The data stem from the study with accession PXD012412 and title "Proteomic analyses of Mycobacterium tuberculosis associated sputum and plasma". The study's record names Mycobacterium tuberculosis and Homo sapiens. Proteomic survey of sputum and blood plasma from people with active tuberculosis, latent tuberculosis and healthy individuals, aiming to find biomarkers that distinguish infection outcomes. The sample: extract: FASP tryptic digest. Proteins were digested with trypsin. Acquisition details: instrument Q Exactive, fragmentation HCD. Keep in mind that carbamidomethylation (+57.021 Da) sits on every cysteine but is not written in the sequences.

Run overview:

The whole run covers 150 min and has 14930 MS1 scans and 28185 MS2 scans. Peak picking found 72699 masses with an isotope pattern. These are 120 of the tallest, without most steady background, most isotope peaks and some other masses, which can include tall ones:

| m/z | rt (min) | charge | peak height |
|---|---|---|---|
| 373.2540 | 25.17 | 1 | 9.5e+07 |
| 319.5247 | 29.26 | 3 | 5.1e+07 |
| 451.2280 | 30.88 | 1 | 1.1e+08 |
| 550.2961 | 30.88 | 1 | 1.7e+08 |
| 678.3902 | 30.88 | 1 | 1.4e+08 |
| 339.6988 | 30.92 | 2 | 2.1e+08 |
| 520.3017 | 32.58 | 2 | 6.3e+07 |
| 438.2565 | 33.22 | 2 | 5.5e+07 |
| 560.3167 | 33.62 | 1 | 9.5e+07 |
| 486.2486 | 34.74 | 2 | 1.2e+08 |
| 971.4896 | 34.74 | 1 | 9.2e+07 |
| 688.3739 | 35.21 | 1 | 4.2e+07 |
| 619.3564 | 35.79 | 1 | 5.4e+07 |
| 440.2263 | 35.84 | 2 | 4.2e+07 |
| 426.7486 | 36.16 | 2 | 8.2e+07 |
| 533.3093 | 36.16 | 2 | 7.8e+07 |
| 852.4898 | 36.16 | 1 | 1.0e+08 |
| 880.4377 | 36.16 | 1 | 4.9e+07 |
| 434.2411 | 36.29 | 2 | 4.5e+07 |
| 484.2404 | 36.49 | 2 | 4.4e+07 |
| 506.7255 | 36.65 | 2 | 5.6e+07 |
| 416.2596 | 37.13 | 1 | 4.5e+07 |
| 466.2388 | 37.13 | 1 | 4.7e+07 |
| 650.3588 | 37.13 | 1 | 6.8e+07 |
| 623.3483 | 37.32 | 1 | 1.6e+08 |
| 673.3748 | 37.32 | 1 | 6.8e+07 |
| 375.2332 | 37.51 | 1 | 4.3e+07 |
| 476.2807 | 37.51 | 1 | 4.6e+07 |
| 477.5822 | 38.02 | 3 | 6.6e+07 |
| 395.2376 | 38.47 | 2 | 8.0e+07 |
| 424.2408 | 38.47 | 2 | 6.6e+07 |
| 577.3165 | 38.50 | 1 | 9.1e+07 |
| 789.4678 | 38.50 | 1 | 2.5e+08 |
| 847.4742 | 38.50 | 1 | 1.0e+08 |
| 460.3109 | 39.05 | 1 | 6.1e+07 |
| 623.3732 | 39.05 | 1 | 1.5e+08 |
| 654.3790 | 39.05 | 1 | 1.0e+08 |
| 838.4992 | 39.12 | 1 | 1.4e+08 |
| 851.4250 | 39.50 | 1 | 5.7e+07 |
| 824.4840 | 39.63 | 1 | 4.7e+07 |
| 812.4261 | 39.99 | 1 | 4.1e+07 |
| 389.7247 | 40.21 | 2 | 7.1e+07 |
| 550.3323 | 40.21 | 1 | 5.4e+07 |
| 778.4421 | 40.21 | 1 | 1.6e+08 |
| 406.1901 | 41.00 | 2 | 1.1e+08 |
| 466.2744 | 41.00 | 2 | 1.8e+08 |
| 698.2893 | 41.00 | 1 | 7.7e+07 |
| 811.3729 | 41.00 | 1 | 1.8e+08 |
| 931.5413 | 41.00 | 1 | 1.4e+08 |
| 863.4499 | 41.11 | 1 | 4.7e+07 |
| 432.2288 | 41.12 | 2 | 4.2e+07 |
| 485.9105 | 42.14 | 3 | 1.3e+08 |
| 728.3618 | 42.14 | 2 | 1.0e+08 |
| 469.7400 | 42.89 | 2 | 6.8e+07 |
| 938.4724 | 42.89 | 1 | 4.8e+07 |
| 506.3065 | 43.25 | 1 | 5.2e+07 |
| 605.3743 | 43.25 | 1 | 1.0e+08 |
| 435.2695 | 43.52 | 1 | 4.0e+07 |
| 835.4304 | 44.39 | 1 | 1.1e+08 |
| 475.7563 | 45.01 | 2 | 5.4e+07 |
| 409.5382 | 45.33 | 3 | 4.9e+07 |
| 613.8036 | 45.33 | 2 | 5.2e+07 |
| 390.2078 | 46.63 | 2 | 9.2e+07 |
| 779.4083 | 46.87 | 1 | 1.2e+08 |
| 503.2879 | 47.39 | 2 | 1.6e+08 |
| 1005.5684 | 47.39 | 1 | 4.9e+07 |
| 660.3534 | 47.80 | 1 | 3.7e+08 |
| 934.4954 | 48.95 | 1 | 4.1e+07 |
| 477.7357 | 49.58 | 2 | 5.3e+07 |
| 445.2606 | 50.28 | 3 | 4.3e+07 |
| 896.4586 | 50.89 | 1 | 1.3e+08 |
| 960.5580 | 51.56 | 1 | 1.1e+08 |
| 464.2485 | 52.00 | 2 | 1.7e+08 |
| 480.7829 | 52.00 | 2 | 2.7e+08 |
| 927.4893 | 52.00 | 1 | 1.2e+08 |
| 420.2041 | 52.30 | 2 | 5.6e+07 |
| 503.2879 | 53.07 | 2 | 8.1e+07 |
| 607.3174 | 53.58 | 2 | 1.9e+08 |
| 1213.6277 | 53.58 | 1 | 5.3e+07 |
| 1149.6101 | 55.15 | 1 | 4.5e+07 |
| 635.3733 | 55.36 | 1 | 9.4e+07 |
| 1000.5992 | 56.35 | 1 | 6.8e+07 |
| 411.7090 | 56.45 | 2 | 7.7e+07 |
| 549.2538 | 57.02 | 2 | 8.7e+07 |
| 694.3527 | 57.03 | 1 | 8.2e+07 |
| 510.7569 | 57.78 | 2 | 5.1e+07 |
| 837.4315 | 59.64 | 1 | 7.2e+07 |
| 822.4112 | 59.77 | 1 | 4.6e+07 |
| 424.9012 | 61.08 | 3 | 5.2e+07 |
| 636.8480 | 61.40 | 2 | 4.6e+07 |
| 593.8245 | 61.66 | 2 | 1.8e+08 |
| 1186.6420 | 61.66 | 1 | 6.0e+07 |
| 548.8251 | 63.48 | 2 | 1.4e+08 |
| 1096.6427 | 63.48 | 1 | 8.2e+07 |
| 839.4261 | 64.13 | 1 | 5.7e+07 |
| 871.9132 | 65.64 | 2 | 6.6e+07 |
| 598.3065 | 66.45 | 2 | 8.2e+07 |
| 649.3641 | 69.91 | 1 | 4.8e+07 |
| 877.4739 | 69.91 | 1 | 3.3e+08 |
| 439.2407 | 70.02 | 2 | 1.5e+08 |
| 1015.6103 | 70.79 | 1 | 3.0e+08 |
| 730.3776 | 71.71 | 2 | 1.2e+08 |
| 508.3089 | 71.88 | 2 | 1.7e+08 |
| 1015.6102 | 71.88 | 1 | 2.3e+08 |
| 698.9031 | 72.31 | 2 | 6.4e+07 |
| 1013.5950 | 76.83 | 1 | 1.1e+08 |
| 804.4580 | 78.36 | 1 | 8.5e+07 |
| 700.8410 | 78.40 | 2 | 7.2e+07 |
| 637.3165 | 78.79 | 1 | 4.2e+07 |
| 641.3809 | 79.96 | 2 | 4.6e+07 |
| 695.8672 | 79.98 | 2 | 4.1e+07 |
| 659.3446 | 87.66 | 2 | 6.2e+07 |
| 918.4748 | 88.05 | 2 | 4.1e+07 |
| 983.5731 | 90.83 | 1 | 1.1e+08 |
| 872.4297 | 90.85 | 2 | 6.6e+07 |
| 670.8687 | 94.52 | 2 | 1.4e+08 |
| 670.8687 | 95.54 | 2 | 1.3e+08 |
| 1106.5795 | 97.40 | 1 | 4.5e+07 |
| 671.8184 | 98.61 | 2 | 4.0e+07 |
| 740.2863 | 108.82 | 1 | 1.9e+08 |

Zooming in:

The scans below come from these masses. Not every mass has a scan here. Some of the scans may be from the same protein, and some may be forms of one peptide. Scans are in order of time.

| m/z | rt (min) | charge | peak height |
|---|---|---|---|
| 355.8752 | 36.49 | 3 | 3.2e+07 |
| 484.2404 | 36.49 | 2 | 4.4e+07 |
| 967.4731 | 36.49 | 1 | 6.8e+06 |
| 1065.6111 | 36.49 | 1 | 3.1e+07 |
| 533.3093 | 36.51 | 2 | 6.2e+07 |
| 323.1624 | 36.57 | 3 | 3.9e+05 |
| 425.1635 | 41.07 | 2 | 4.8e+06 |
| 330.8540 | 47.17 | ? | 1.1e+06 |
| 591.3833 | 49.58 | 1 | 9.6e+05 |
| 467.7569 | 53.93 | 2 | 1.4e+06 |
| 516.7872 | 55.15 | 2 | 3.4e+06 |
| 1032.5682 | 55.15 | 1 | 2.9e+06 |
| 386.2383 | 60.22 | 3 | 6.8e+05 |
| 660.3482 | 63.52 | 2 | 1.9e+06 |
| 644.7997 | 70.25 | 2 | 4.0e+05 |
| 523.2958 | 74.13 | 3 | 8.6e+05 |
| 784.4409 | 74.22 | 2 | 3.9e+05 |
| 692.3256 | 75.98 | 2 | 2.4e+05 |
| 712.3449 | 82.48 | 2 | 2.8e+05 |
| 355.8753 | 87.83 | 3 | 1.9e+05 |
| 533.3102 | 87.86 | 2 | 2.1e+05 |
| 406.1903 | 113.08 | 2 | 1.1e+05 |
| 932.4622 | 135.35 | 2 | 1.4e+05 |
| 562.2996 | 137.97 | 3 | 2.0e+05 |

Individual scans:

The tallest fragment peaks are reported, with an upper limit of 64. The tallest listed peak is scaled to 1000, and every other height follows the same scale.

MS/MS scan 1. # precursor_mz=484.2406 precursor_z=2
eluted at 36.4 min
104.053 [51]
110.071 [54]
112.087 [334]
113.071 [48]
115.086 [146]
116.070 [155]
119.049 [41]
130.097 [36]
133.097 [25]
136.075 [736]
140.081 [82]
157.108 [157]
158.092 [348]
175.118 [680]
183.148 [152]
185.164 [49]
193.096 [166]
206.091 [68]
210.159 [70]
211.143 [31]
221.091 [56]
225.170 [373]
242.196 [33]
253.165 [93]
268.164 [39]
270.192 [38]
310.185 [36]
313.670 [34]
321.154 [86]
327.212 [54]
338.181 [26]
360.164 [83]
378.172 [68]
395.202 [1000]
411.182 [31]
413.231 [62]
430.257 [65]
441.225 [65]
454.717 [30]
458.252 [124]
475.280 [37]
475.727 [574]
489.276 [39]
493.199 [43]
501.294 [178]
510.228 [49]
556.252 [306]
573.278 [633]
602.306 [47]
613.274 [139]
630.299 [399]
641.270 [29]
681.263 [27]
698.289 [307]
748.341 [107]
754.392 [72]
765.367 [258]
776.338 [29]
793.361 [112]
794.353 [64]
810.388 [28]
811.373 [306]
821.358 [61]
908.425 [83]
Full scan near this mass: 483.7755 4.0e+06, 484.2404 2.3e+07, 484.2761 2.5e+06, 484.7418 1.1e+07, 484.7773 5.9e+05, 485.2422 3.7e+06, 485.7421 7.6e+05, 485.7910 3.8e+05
Fragment matches: 395.202 -> y3+; 136.075 -> Y immonium; 175.118 -> y1+; 573.278 -> b5+; 475.727 -> p-NH3++; 630.299 -> b6+; 158.092 -> y1-NH3+; 112.087 -> R-NH3 immonium; 698.289 -> y6+; 811.373 -> y7+; 556.252 -> b5-NH3+; 765.367 -> a7+; 193.096 -> int(GY-CO); 157.108 -> y1-H2O+; 613.274 -> b6-NH3+; 458.252 -> b4+; 793.361 -> b7+; 253.165 -> b2-NH3+; 321.154 -> y2-NH3+; 378.172 -> y3-NH3+; 430.257 -> a4+; 441.225 -> b4-NH3+; 794.353 -> y7-NH3+; 221.091 -> int(GY); 327.212 -> b3+; 104.053 -> M immonium; 510.228 -> y4+; 602.306 -> a6+; 493.199 -> y4-NH3+; 270.192 -> b2+; 310.185 -> b3-NH3+; 242.196 -> a2+; 776.338 -> b7-NH3+; 641.270 -> y5+; 681.263 -> y6-NH3+; 338.181 -> y2+
Possible peptides: {"RLGMDGYR": 0.99}
From: Lysozyme C (LYZ, P61626)

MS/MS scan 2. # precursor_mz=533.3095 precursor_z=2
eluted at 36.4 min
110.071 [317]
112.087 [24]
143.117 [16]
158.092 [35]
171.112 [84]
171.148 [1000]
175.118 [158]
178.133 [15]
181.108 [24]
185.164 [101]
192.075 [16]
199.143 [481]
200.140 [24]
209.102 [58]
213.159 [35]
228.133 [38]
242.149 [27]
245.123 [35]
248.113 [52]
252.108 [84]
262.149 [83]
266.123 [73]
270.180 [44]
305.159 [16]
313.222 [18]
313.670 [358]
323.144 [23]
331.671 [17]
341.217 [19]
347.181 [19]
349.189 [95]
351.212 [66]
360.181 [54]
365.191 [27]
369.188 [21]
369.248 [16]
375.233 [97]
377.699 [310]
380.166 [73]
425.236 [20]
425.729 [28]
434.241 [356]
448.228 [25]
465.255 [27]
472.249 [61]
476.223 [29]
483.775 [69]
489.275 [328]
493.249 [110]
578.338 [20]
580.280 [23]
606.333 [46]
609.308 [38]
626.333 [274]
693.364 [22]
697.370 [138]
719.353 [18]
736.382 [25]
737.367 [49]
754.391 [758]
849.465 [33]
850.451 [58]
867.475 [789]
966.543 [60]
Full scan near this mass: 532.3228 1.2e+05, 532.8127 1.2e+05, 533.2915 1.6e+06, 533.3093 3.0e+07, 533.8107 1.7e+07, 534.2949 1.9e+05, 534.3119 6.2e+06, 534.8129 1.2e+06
Fragment matches: 171.148 -> a2+; 867.475 -> y8+; 754.391 -> y7+; 199.143 -> b2+; 313.670 -> y5++; 434.241 -> y8++; 489.275 -> y4+; 110.071 -> H immonium; 377.699 -> y7++; 626.333 -> y5+; 175.118 -> y1+; 697.370 -> y6+; 185.164 -> int(VL-CO); 375.233 -> y3+; 349.189 -> y6++; 252.108 -> int(HN); 171.112 -> int(LG); 262.149 -> y2+; 266.123 -> int(GAH); 380.166 -> int(GAHN); 483.775 -> y9++; 472.249 -> y4-NH3+; 966.543 -> y9+; 850.451 -> y8-NH3+; 209.102 -> int(AH); 737.367 -> y7-NH3+; 270.180 -> int(VLG); 228.133 -> int(NL); 609.308 -> y5-NH3+; 213.159 -> int(VL); 158.092 -> y1-NH3+; 245.123 -> y2-NH3+; 849.465 -> y8-H2O+; 425.729 -> y8-NH3++; 242.149 -> int(LGA); 365.191 -> int(HNL); 736.382 -> y7-H2O+; 112.087 -> R-NH3 immonium; 200.140 -> int(NL-CO); 181.108 -> int(AH-CO); 323.144 -> int(AHN); 369.188 -> y7-NH3++; 425.236 -> y8-H2O++; 341.217 -> int(VLGA); 305.159 -> y5-NH3++; 143.117 -> int(LG-CO); 369.248 -> b4+
Possible peptides: {"VVLGAHNLSR": 0.99}
From: Neutrophil elastase (ELANE, P08246)

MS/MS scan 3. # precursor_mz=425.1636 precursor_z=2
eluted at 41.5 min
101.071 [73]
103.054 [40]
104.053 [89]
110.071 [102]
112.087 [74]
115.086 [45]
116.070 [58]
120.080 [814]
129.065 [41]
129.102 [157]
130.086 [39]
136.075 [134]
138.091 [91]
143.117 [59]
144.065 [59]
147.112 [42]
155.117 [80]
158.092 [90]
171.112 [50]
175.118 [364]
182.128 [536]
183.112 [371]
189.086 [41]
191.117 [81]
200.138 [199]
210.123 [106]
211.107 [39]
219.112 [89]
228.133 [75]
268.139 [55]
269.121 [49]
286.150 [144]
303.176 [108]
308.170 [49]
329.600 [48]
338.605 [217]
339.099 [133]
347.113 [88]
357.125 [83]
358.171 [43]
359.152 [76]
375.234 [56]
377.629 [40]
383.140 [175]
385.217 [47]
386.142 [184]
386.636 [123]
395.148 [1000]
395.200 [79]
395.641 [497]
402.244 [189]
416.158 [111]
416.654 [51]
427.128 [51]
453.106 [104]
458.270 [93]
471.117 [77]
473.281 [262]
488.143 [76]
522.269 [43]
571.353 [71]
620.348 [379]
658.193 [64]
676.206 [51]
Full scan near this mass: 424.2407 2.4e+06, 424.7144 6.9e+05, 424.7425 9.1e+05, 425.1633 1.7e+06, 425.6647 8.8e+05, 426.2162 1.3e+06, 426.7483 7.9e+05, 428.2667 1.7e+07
Fragment matches: no assignments
Possible peptides: unidentified

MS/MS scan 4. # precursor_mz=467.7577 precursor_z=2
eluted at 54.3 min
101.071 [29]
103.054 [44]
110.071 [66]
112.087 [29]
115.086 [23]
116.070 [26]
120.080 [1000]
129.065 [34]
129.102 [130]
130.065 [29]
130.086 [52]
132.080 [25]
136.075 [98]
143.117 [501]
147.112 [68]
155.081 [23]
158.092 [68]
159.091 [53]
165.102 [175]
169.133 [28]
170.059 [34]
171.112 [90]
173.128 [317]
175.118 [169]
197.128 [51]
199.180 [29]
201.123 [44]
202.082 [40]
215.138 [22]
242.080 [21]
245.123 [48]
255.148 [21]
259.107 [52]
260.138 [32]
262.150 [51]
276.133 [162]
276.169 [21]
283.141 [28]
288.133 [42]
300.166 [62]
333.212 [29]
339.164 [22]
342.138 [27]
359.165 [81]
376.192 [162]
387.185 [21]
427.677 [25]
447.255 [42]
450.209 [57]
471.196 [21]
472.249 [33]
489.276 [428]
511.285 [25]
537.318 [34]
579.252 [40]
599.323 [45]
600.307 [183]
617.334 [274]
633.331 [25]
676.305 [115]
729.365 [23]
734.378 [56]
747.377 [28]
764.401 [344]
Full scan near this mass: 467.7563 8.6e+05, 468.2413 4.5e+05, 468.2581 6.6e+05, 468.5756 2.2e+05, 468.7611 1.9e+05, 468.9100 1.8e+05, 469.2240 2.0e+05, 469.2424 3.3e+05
Fragment matches: 120.080 -> F immonium; 143.117 -> a2+; 489.276 -> y4+; 764.401 -> y6+; 617.334 -> y5+; 600.307 -> y5-NH3+; 175.118 -> y1+; 376.192 -> y3+; 276.133 -> int(FQ); 171.112 -> b2+; 359.165 -> y3-NH3+; 158.092 -> y1-NH3+; 300.166 -> b3-H2O+; 262.150 -> y2+; 245.123 -> y2-NH3+; 599.323 -> y5-H2O+; 202.082 -> int(NS); 472.249 -> y4-NH3+; 101.071 -> Q immonium; 112.087 -> R-NH3 immonium; 747.377 -> y6-NH3+
Possible peptides: {"GIFQINSR": 0.99}
From: Lysozyme C (LYZ, P61626) (or a close relative)

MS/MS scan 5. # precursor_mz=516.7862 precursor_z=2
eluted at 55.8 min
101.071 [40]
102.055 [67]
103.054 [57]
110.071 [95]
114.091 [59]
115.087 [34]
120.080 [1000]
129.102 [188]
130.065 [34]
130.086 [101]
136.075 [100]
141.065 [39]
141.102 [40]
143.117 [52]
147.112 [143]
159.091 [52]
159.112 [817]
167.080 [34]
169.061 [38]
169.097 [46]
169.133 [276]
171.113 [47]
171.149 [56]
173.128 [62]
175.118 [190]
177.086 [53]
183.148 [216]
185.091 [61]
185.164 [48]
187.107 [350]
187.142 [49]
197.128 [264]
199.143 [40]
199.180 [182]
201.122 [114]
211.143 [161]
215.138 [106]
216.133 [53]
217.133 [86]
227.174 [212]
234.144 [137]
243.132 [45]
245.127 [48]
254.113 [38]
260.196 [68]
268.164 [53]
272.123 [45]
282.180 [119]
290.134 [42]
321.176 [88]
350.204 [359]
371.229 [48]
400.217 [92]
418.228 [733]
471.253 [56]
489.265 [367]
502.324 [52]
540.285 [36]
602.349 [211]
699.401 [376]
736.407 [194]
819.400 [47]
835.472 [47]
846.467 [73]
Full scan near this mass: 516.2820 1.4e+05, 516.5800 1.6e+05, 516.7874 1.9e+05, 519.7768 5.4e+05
Fragment matches: 120.080 -> F immonium; 159.112 -> a2+; 418.228 -> y4+; 699.401 -> y7+; 489.265 -> y5+; 350.204 -> y7++; 187.107 -> b2+; 183.148 -> int(PL-CO); 602.349 -> y6+; 129.102 -> y1-H2O+; 211.143 -> int(PL); 147.112 -> y1+; 234.144 -> y2+; 282.180 -> int(PLA); 130.086 -> y1-NH3+; 400.217 -> y4-H2O+; 321.176 -> y3+; 217.133 -> int(FP-CO); 846.467 -> y8+; 185.091 -> int(PS); 471.253 -> y5-H2O+; 216.133 -> y2-H2O+; 245.127 -> int(FP); 169.097 -> b2-H2O+; 272.123 -> int(PSS); 254.113 -> int(PSS-H2O); 167.080 -> int(PS-H2O)
Possible peptides: {"SVFPLAPSSK": 0.99}
From: Immunoglobulin gamma-1 heavy chain (P0DOX5) (or a close relative)

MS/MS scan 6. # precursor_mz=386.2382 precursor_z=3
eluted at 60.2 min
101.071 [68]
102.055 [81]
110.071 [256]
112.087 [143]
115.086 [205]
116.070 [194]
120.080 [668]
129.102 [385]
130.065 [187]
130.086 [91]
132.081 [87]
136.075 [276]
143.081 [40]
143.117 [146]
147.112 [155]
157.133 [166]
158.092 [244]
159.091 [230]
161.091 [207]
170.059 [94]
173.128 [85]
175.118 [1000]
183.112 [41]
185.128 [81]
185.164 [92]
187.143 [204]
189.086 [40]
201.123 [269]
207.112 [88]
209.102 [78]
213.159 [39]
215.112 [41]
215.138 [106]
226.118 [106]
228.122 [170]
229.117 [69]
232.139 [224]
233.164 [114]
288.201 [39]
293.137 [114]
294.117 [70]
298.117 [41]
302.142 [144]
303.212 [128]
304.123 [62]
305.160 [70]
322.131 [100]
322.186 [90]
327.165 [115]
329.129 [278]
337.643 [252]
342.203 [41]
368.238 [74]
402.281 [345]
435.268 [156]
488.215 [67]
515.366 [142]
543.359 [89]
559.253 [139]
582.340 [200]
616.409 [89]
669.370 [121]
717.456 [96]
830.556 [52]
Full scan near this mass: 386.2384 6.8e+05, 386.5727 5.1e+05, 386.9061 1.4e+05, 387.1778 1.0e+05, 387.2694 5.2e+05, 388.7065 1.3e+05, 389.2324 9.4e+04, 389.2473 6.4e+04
Fragment matches: 175.118 -> y1+; 402.281 -> y3+; 158.092 -> y1-NH3+; 112.087 -> R-NH3 immonium; 515.366 -> y4+; 303.212 -> y2+; 327.165 -> b3+; 226.118 -> b2+; 717.456 -> y6+; 616.409 -> y5+; 101.071 -> Q immonium
Possible peptides: {"PQTLTTIVKR": 0.99}
From: Grancalcin (GCA, P28676)

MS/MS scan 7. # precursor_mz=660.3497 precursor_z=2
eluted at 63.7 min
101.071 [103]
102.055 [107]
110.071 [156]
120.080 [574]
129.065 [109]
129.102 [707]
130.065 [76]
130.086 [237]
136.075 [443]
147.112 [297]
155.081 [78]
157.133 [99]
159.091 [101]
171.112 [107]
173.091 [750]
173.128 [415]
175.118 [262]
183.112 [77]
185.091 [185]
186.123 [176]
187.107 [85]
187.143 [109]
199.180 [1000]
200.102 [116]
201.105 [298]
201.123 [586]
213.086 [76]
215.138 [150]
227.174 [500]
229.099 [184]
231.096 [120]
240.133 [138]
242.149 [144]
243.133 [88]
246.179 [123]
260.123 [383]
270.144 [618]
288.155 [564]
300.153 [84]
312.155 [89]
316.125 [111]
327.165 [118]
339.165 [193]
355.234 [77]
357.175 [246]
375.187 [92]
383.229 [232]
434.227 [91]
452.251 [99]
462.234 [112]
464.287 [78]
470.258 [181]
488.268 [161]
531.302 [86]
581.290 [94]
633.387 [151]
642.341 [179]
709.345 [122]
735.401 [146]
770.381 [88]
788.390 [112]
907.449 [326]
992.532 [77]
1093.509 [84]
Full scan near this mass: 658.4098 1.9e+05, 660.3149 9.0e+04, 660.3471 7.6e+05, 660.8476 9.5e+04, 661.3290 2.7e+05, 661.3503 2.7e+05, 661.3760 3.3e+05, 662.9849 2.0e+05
Fragment matches: 199.180 -> a2+; 120.080 -> F immonium; 227.174 -> b2+; 907.449 -> y9+; 709.345 -> y7+; 231.096 -> y2-H2O+; 327.165 -> int(PTGA); 462.234 -> int(FGKE); 102.055 -> y1-H2O+; 581.290 -> y5+; 434.227 -> y4+; 1093.509 -> y11+; 300.153 -> int(LAD)
Possible peptides: {"LLADPTGAFGKET": 0.60}
From: Peroxiredoxin-5, mitochondrial (PRDX5, P30044), if the peptide is right

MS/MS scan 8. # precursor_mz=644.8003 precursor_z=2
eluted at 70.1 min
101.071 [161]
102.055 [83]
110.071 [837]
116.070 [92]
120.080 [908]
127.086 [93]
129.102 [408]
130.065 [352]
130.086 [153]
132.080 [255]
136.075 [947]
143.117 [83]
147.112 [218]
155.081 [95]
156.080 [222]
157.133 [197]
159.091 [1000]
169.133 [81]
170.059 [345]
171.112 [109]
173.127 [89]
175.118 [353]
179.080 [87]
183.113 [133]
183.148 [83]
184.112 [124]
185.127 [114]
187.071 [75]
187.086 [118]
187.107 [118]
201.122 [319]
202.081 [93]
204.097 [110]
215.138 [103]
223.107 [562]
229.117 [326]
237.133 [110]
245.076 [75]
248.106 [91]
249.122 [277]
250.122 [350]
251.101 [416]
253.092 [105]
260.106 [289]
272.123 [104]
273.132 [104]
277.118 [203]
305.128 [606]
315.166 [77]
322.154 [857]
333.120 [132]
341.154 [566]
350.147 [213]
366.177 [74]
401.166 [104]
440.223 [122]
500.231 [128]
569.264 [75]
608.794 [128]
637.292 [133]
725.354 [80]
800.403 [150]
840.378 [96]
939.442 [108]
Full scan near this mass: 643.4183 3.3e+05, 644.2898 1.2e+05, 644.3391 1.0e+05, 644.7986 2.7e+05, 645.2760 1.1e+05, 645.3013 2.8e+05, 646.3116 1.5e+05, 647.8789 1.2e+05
Fragment matches: 159.091 -> W immonium; 136.075 -> Y immonium; 322.154 -> a2+; 110.071 -> H immonium; 341.154 -> y3+; 350.147 -> b2+; 440.223 -> y4+; 204.097 -> y2+; 939.442 -> y9+; 401.166 -> int(DGVE); 272.123 -> int(VDG); 840.378 -> y8+; 102.055 -> E immonium; 725.354 -> y7+; 187.071 -> y2-NH3+; 569.264 -> y5+; 366.177 -> int(EVH)
Possible peptides: {"WYVDGVEVHNA": 0.95}
From: Immunoglobulin gamma-1 heavy chain (P0DOX5) (or a close relative)

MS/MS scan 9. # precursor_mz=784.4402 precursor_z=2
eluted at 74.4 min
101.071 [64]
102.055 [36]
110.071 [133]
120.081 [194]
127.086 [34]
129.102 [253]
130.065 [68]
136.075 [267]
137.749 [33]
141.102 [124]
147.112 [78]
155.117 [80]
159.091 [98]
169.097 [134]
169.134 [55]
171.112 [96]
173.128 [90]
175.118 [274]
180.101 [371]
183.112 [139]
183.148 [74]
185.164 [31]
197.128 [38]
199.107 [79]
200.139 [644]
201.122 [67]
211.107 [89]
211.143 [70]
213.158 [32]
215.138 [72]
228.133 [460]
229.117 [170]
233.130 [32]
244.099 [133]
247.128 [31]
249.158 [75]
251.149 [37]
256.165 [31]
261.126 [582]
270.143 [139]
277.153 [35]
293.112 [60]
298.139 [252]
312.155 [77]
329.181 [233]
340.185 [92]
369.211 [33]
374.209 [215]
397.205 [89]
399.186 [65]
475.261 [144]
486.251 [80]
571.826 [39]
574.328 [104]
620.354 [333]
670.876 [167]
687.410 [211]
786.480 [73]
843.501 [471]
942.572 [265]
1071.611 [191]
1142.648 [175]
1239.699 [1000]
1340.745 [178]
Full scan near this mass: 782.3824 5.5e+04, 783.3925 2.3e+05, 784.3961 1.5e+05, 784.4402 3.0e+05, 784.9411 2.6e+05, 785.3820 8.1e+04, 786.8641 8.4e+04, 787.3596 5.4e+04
Fragment matches: 1239.699 -> y12+; 200.139 -> a2+; 843.501 -> y8+; 228.133 -> b2+; 620.354 -> y12++; 175.118 -> y1+; 942.572 -> y9+; 298.139 -> int(PAE); 329.181 -> b3+; 687.410 -> y6+; 1071.611 -> y10+; 1340.745 -> y13+; 1142.648 -> y11+; 229.117 -> int(EV); 670.876 -> y13++; 475.261 -> y4+; 270.143 -> int(TPA); 169.097 -> int(PA); 141.102 -> int(PA-CO); 574.328 -> y5+; 171.112 -> int(TP-CO); 211.107 -> b2-NH3+; 397.205 -> int(PAEV); 199.107 -> int(TP); 312.155 -> b3-NH3+; 786.480 -> y7+; 215.138 -> int(IT); 201.122 -> int(EV-CO); 399.186 -> int(TPAE); 571.826 -> y11++; 197.128 -> int(IT-H2O); 102.055 -> E immonium; 213.158 -> int(VL); 256.165 -> int(VGV); 185.164 -> int(VL-CO)
Possible peptides: {"NITPAEVGVLVGKDR": 0.99}
From: Profilin-1 (PFN1, P07737)

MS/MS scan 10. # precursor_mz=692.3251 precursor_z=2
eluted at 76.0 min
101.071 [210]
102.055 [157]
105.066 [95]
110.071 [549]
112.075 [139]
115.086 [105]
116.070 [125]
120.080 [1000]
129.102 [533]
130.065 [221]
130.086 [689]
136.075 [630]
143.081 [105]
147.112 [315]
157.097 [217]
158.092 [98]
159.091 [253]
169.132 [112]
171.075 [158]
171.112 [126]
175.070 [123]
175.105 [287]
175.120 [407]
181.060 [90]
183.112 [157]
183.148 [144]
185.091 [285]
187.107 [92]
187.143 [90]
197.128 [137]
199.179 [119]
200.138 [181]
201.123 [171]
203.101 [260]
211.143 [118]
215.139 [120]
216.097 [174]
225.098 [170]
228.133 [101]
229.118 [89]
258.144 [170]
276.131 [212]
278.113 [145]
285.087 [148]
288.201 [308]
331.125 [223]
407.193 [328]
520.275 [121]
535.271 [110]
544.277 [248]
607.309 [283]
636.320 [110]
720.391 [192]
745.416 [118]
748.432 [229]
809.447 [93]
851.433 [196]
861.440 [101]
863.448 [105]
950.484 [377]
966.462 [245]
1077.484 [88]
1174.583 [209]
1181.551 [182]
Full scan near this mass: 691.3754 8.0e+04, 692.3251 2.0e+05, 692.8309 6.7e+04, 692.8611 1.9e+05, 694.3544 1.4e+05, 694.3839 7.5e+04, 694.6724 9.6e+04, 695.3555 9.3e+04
Fragment matches: 130.086 -> y1-NH3+; 129.102 -> y1-H2O+; 407.193 -> y3+; 147.112 -> y1+; 175.105 -> a2+; 185.091 -> b2-H2O+; 607.309 -> y5+; 203.101 -> b2+; 966.462 -> y8+; 331.125 -> int(SQD); 101.071 -> Q immonium; 851.433 -> y7+; 720.391 -> y6+; 1181.551 -> y10+; 258.144 -> y2-H2O+; 102.055 -> E immonium; 520.275 -> y4+; 1077.484 -> y9-NH3+
Possible peptides: {"TTSQDMLSIMEK": 0.99}
From: Plasma protease C1 inhibitor (SERPING1, P05155)

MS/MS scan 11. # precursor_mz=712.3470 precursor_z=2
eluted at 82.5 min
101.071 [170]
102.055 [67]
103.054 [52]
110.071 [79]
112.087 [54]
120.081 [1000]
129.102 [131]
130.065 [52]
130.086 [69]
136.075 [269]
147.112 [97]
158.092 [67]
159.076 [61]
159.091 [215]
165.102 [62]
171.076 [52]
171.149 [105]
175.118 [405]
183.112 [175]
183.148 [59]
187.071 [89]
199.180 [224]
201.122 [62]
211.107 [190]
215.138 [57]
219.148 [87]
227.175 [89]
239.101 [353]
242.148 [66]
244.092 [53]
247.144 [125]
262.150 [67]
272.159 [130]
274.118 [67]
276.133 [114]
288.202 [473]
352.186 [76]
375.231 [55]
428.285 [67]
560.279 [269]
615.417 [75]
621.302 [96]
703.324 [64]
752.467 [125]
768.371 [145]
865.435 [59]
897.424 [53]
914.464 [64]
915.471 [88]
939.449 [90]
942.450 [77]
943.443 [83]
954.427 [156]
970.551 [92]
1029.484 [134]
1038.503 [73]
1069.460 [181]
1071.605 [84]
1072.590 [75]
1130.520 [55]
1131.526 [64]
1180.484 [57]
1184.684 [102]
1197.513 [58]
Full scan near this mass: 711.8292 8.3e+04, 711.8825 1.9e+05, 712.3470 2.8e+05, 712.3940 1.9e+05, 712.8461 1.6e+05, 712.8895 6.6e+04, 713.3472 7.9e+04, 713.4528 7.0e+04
Fragment matches: 120.081 -> F immonium; 288.202 -> y2+; 175.118 -> y1+; 199.180 -> a2+; 1069.460 -> y9+; 101.071 -> Q immonium; 954.427 -> y8+; 768.371 -> y6+; 621.302 -> y5+; 227.175 -> b2+; 102.055 -> E immonium; 158.092 -> y1-NH3+; 1197.513 -> y10+; 1180.484 -> y10-NH3+; 112.087 -> R-NH3 immonium; 897.424 -> y7+
Possible peptides: {"LLQDGEFSMDLR": 0.99}
From: Profilin-1 (PFN1, P07737)

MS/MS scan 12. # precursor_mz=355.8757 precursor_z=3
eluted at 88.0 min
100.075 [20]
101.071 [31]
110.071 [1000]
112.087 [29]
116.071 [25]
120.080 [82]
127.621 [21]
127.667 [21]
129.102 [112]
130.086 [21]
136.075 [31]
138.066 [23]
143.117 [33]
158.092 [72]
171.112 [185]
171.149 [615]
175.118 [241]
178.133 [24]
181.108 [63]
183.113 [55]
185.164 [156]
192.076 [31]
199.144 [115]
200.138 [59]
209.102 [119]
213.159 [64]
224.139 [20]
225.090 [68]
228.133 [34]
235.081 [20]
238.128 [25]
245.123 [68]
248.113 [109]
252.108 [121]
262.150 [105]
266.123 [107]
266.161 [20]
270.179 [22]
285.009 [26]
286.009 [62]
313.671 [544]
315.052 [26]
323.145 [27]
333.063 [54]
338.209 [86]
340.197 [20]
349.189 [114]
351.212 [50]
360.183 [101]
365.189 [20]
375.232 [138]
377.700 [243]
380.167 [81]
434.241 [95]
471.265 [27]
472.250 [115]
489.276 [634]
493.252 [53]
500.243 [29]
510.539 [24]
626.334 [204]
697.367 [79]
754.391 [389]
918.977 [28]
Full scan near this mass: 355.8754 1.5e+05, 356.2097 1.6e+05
The same neutral mass as scan 2, at another charge, but 52 min later. Recurring here: that scan's y4+, y5+, y5++, y6+, y6++, y7+, y7++ and y8++.
Fragment matches: 110.071 -> H immonium; 489.276 -> y4+; 171.149 -> a2+; 313.671 -> y5++; 754.391 -> y7+; 377.700 -> y7++; 175.118 -> y1+; 626.334 -> y5+; 171.112 -> int(LG); 185.164 -> int(VL-CO); 375.232 -> y3+; 252.108 -> int(HN); 209.102 -> int(AH); 199.144 -> b2+; 472.250 -> y4-NH3+; 349.189 -> y6++; 266.123 -> int(GAH); 262.150 -> y2+; 434.241 -> y8++; 380.167 -> int(GAHN); 697.367 -> y6+; 158.092 -> y1-NH3+; 245.123 -> y2-NH3+; 213.159 -> int(VL); 181.108 -> int(AH-CO); 200.138 -> int(NL-CO); 228.133 -> int(NL); 143.117 -> int(LG-CO); 112.087 -> R-NH3 immonium; 471.265 -> y4-H2O+; 323.145 -> int(AHN); 270.179 -> int(VLG); 365.189 -> int(HNL)
Possible peptides: {"VVLGAHNLSR": 0.99}
From: Neutrophil elastase (ELANE, P08246)

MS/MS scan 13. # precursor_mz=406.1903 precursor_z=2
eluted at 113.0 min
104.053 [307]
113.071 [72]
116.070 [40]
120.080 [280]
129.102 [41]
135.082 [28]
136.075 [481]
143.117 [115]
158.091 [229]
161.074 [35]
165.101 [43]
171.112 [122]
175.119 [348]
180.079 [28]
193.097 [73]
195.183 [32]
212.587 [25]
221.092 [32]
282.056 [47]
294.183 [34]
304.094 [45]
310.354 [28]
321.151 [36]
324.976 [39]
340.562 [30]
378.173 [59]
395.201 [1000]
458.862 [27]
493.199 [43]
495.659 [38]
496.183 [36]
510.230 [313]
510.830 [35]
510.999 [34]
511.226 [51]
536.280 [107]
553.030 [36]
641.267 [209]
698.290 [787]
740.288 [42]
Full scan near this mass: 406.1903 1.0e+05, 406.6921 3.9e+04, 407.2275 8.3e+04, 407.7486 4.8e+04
Compared with scan 1, the neutral mass is about 156.10 Da lighter. Shared peaks include that scan's y1+, y3+, y4+, y5+ and y6+. Shifted by that mass: that scan's b3+ to 171.112 (b2+ here).
Fragment matches: 395.201 -> y3+; 698.290 -> y6+; 136.075 -> Y immonium; 175.119 -> y1+; 510.230 -> y4+; 104.053 -> M immonium; 158.091 -> y1-NH3+; 641.267 -> y5+; 171.112 -> b2+; 143.117 -> a2+; 193.097 -> int(GY-CO); 378.173 -> y3-NH3+; 304.094 -> int(GMD); 493.199 -> y4-NH3+; 321.151 -> y2-NH3+; 221.092 -> int(GY)
Possible peptides: {"LGMDGYR": 0.99}
From: Lysozyme C (LYZ, P61626)

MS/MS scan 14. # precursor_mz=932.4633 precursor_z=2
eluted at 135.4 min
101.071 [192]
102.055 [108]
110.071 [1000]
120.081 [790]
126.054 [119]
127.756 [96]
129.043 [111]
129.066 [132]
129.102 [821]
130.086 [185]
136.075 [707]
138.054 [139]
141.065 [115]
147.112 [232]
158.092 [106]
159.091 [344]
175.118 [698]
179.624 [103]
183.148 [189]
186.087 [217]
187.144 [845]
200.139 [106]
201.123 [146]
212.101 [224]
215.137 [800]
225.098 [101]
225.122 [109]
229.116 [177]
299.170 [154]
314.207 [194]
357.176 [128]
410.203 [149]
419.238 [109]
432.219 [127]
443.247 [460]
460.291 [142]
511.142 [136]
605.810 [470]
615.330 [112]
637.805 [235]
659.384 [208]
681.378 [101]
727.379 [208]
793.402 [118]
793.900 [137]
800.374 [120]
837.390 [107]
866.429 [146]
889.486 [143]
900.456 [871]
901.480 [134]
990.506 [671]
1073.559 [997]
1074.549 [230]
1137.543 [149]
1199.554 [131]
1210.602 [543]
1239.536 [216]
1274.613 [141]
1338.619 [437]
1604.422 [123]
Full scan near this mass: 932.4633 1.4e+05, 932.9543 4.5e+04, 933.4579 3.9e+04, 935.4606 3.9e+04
Fragment matches: 110.071 -> H immonium; 1073.559 -> y10-CH4SO+; 187.144 -> a2+; 215.137 -> b2+; 120.081 -> F immonium; 175.118 -> y1+; 990.506 -> y9+; 605.810 -> y11-CH4SO++; 443.247 -> b4+; 637.805 -> y11++; 727.379 -> b6+; 659.384 -> y6+; 314.207 -> b3+; 101.071 -> Q immonium; 1137.543 -> y10+; 889.486 -> y8+; 460.291 -> y4+; 1274.613 -> y11+; 102.055 -> E immonium; 158.092 -> y1-NH3+
Possible peptides: {"TIVEFHM[+15.9949]TTEAQATIR": 0.99}
From: BPI fold-containing family B member 1 (BPIFB1, Q8TDL5)

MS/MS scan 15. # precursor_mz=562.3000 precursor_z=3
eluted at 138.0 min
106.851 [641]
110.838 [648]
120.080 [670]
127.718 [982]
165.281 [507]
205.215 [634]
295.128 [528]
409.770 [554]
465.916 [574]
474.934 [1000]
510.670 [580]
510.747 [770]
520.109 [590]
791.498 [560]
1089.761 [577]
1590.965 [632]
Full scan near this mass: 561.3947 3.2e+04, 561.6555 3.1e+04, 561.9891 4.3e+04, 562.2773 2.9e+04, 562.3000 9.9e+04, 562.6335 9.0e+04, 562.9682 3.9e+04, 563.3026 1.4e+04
Fragment matches: 120.080 -> F immonium; 791.498 -> y6+
Possible peptides: {"LHDLYHDIFSRLR": 0.30}
From: Nuclear factor erythroid 2-related factor 3 (NFE2L3, Q9Y4A8), if the peptide is right

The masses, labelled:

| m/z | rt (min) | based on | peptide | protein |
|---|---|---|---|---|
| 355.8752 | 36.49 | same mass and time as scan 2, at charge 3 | VVLGAHNLSR | ELANE |
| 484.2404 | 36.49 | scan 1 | RLGMDGYR | LYZ |
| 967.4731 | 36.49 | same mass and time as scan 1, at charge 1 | RLGMDGYR | LYZ |
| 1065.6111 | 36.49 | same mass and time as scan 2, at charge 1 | VVLGAHNLSR | ELANE |
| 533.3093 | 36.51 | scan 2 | VVLGAHNLSR | ELANE |
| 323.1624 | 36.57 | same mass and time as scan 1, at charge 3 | RLGMDGYR | LYZ |
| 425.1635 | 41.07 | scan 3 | not assigned | - |
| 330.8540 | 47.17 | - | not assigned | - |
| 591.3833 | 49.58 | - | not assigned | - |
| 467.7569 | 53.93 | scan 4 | GIFQINSR | LYZ (or a close relative) |
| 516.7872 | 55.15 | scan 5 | SVFPLAPSSK | Immunoglobulin gamma-1 heavy chain (P0DOX5) (or a close relative) |
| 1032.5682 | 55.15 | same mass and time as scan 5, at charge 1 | SVFPLAPSSK | Immunoglobulin gamma-1 heavy chain (P0DOX5) (or a close relative) |
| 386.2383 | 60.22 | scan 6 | PQTLTTIVKR | GCA |
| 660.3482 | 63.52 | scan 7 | LLADPTGAFGKET (uncertain) | PRDX5, if the peptide is right |
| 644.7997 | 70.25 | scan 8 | WYVDGVEVHNA | Immunoglobulin gamma-1 heavy chain (P0DOX5) (or a close relative) |
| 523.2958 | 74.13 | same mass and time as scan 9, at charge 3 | NITPAEVGVLVGKDR | PFN1 |
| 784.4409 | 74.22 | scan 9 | NITPAEVGVLVGKDR | PFN1 |
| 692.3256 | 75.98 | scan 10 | TTSQDMLSIMEK | SERPING1 |
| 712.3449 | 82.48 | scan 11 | LLQDGEFSMDLR | PFN1 |
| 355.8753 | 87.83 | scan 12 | VVLGAHNLSR | ELANE |
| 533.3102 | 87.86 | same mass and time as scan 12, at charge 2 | VVLGAHNLSR | ELANE |
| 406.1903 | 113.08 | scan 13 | LGMDGYR | LYZ |
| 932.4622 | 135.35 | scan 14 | TIVEFHM[+15.9949]TTEAQATIR | BPIFB1 |
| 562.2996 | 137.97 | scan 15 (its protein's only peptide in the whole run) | LHDLYHDIFSRLR (only a guess) | NFE2L3, if the peptide is right (rests on one peptide) |

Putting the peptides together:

- Scans 1, 4 and 13: 3 peptides of Lysozyme C (LYZ, P61626). These scans cover residues 32-39 and 73-80 of its 148 residues. 1 of the peptides could also come from a close relative.
- Scans 5 and 8: 2 peptides of Immunoglobulin gamma-1 heavy chain (P0DOX5). These scans cover residues 126-135 and 279-289 of its 449 residues. Each could also come from a close relative.
- Scans 9 and 11: 2 peptides of Profilin-1 (PFN1, P07737). These scans cover residues 42-56 and 78-89 of its 140 residues.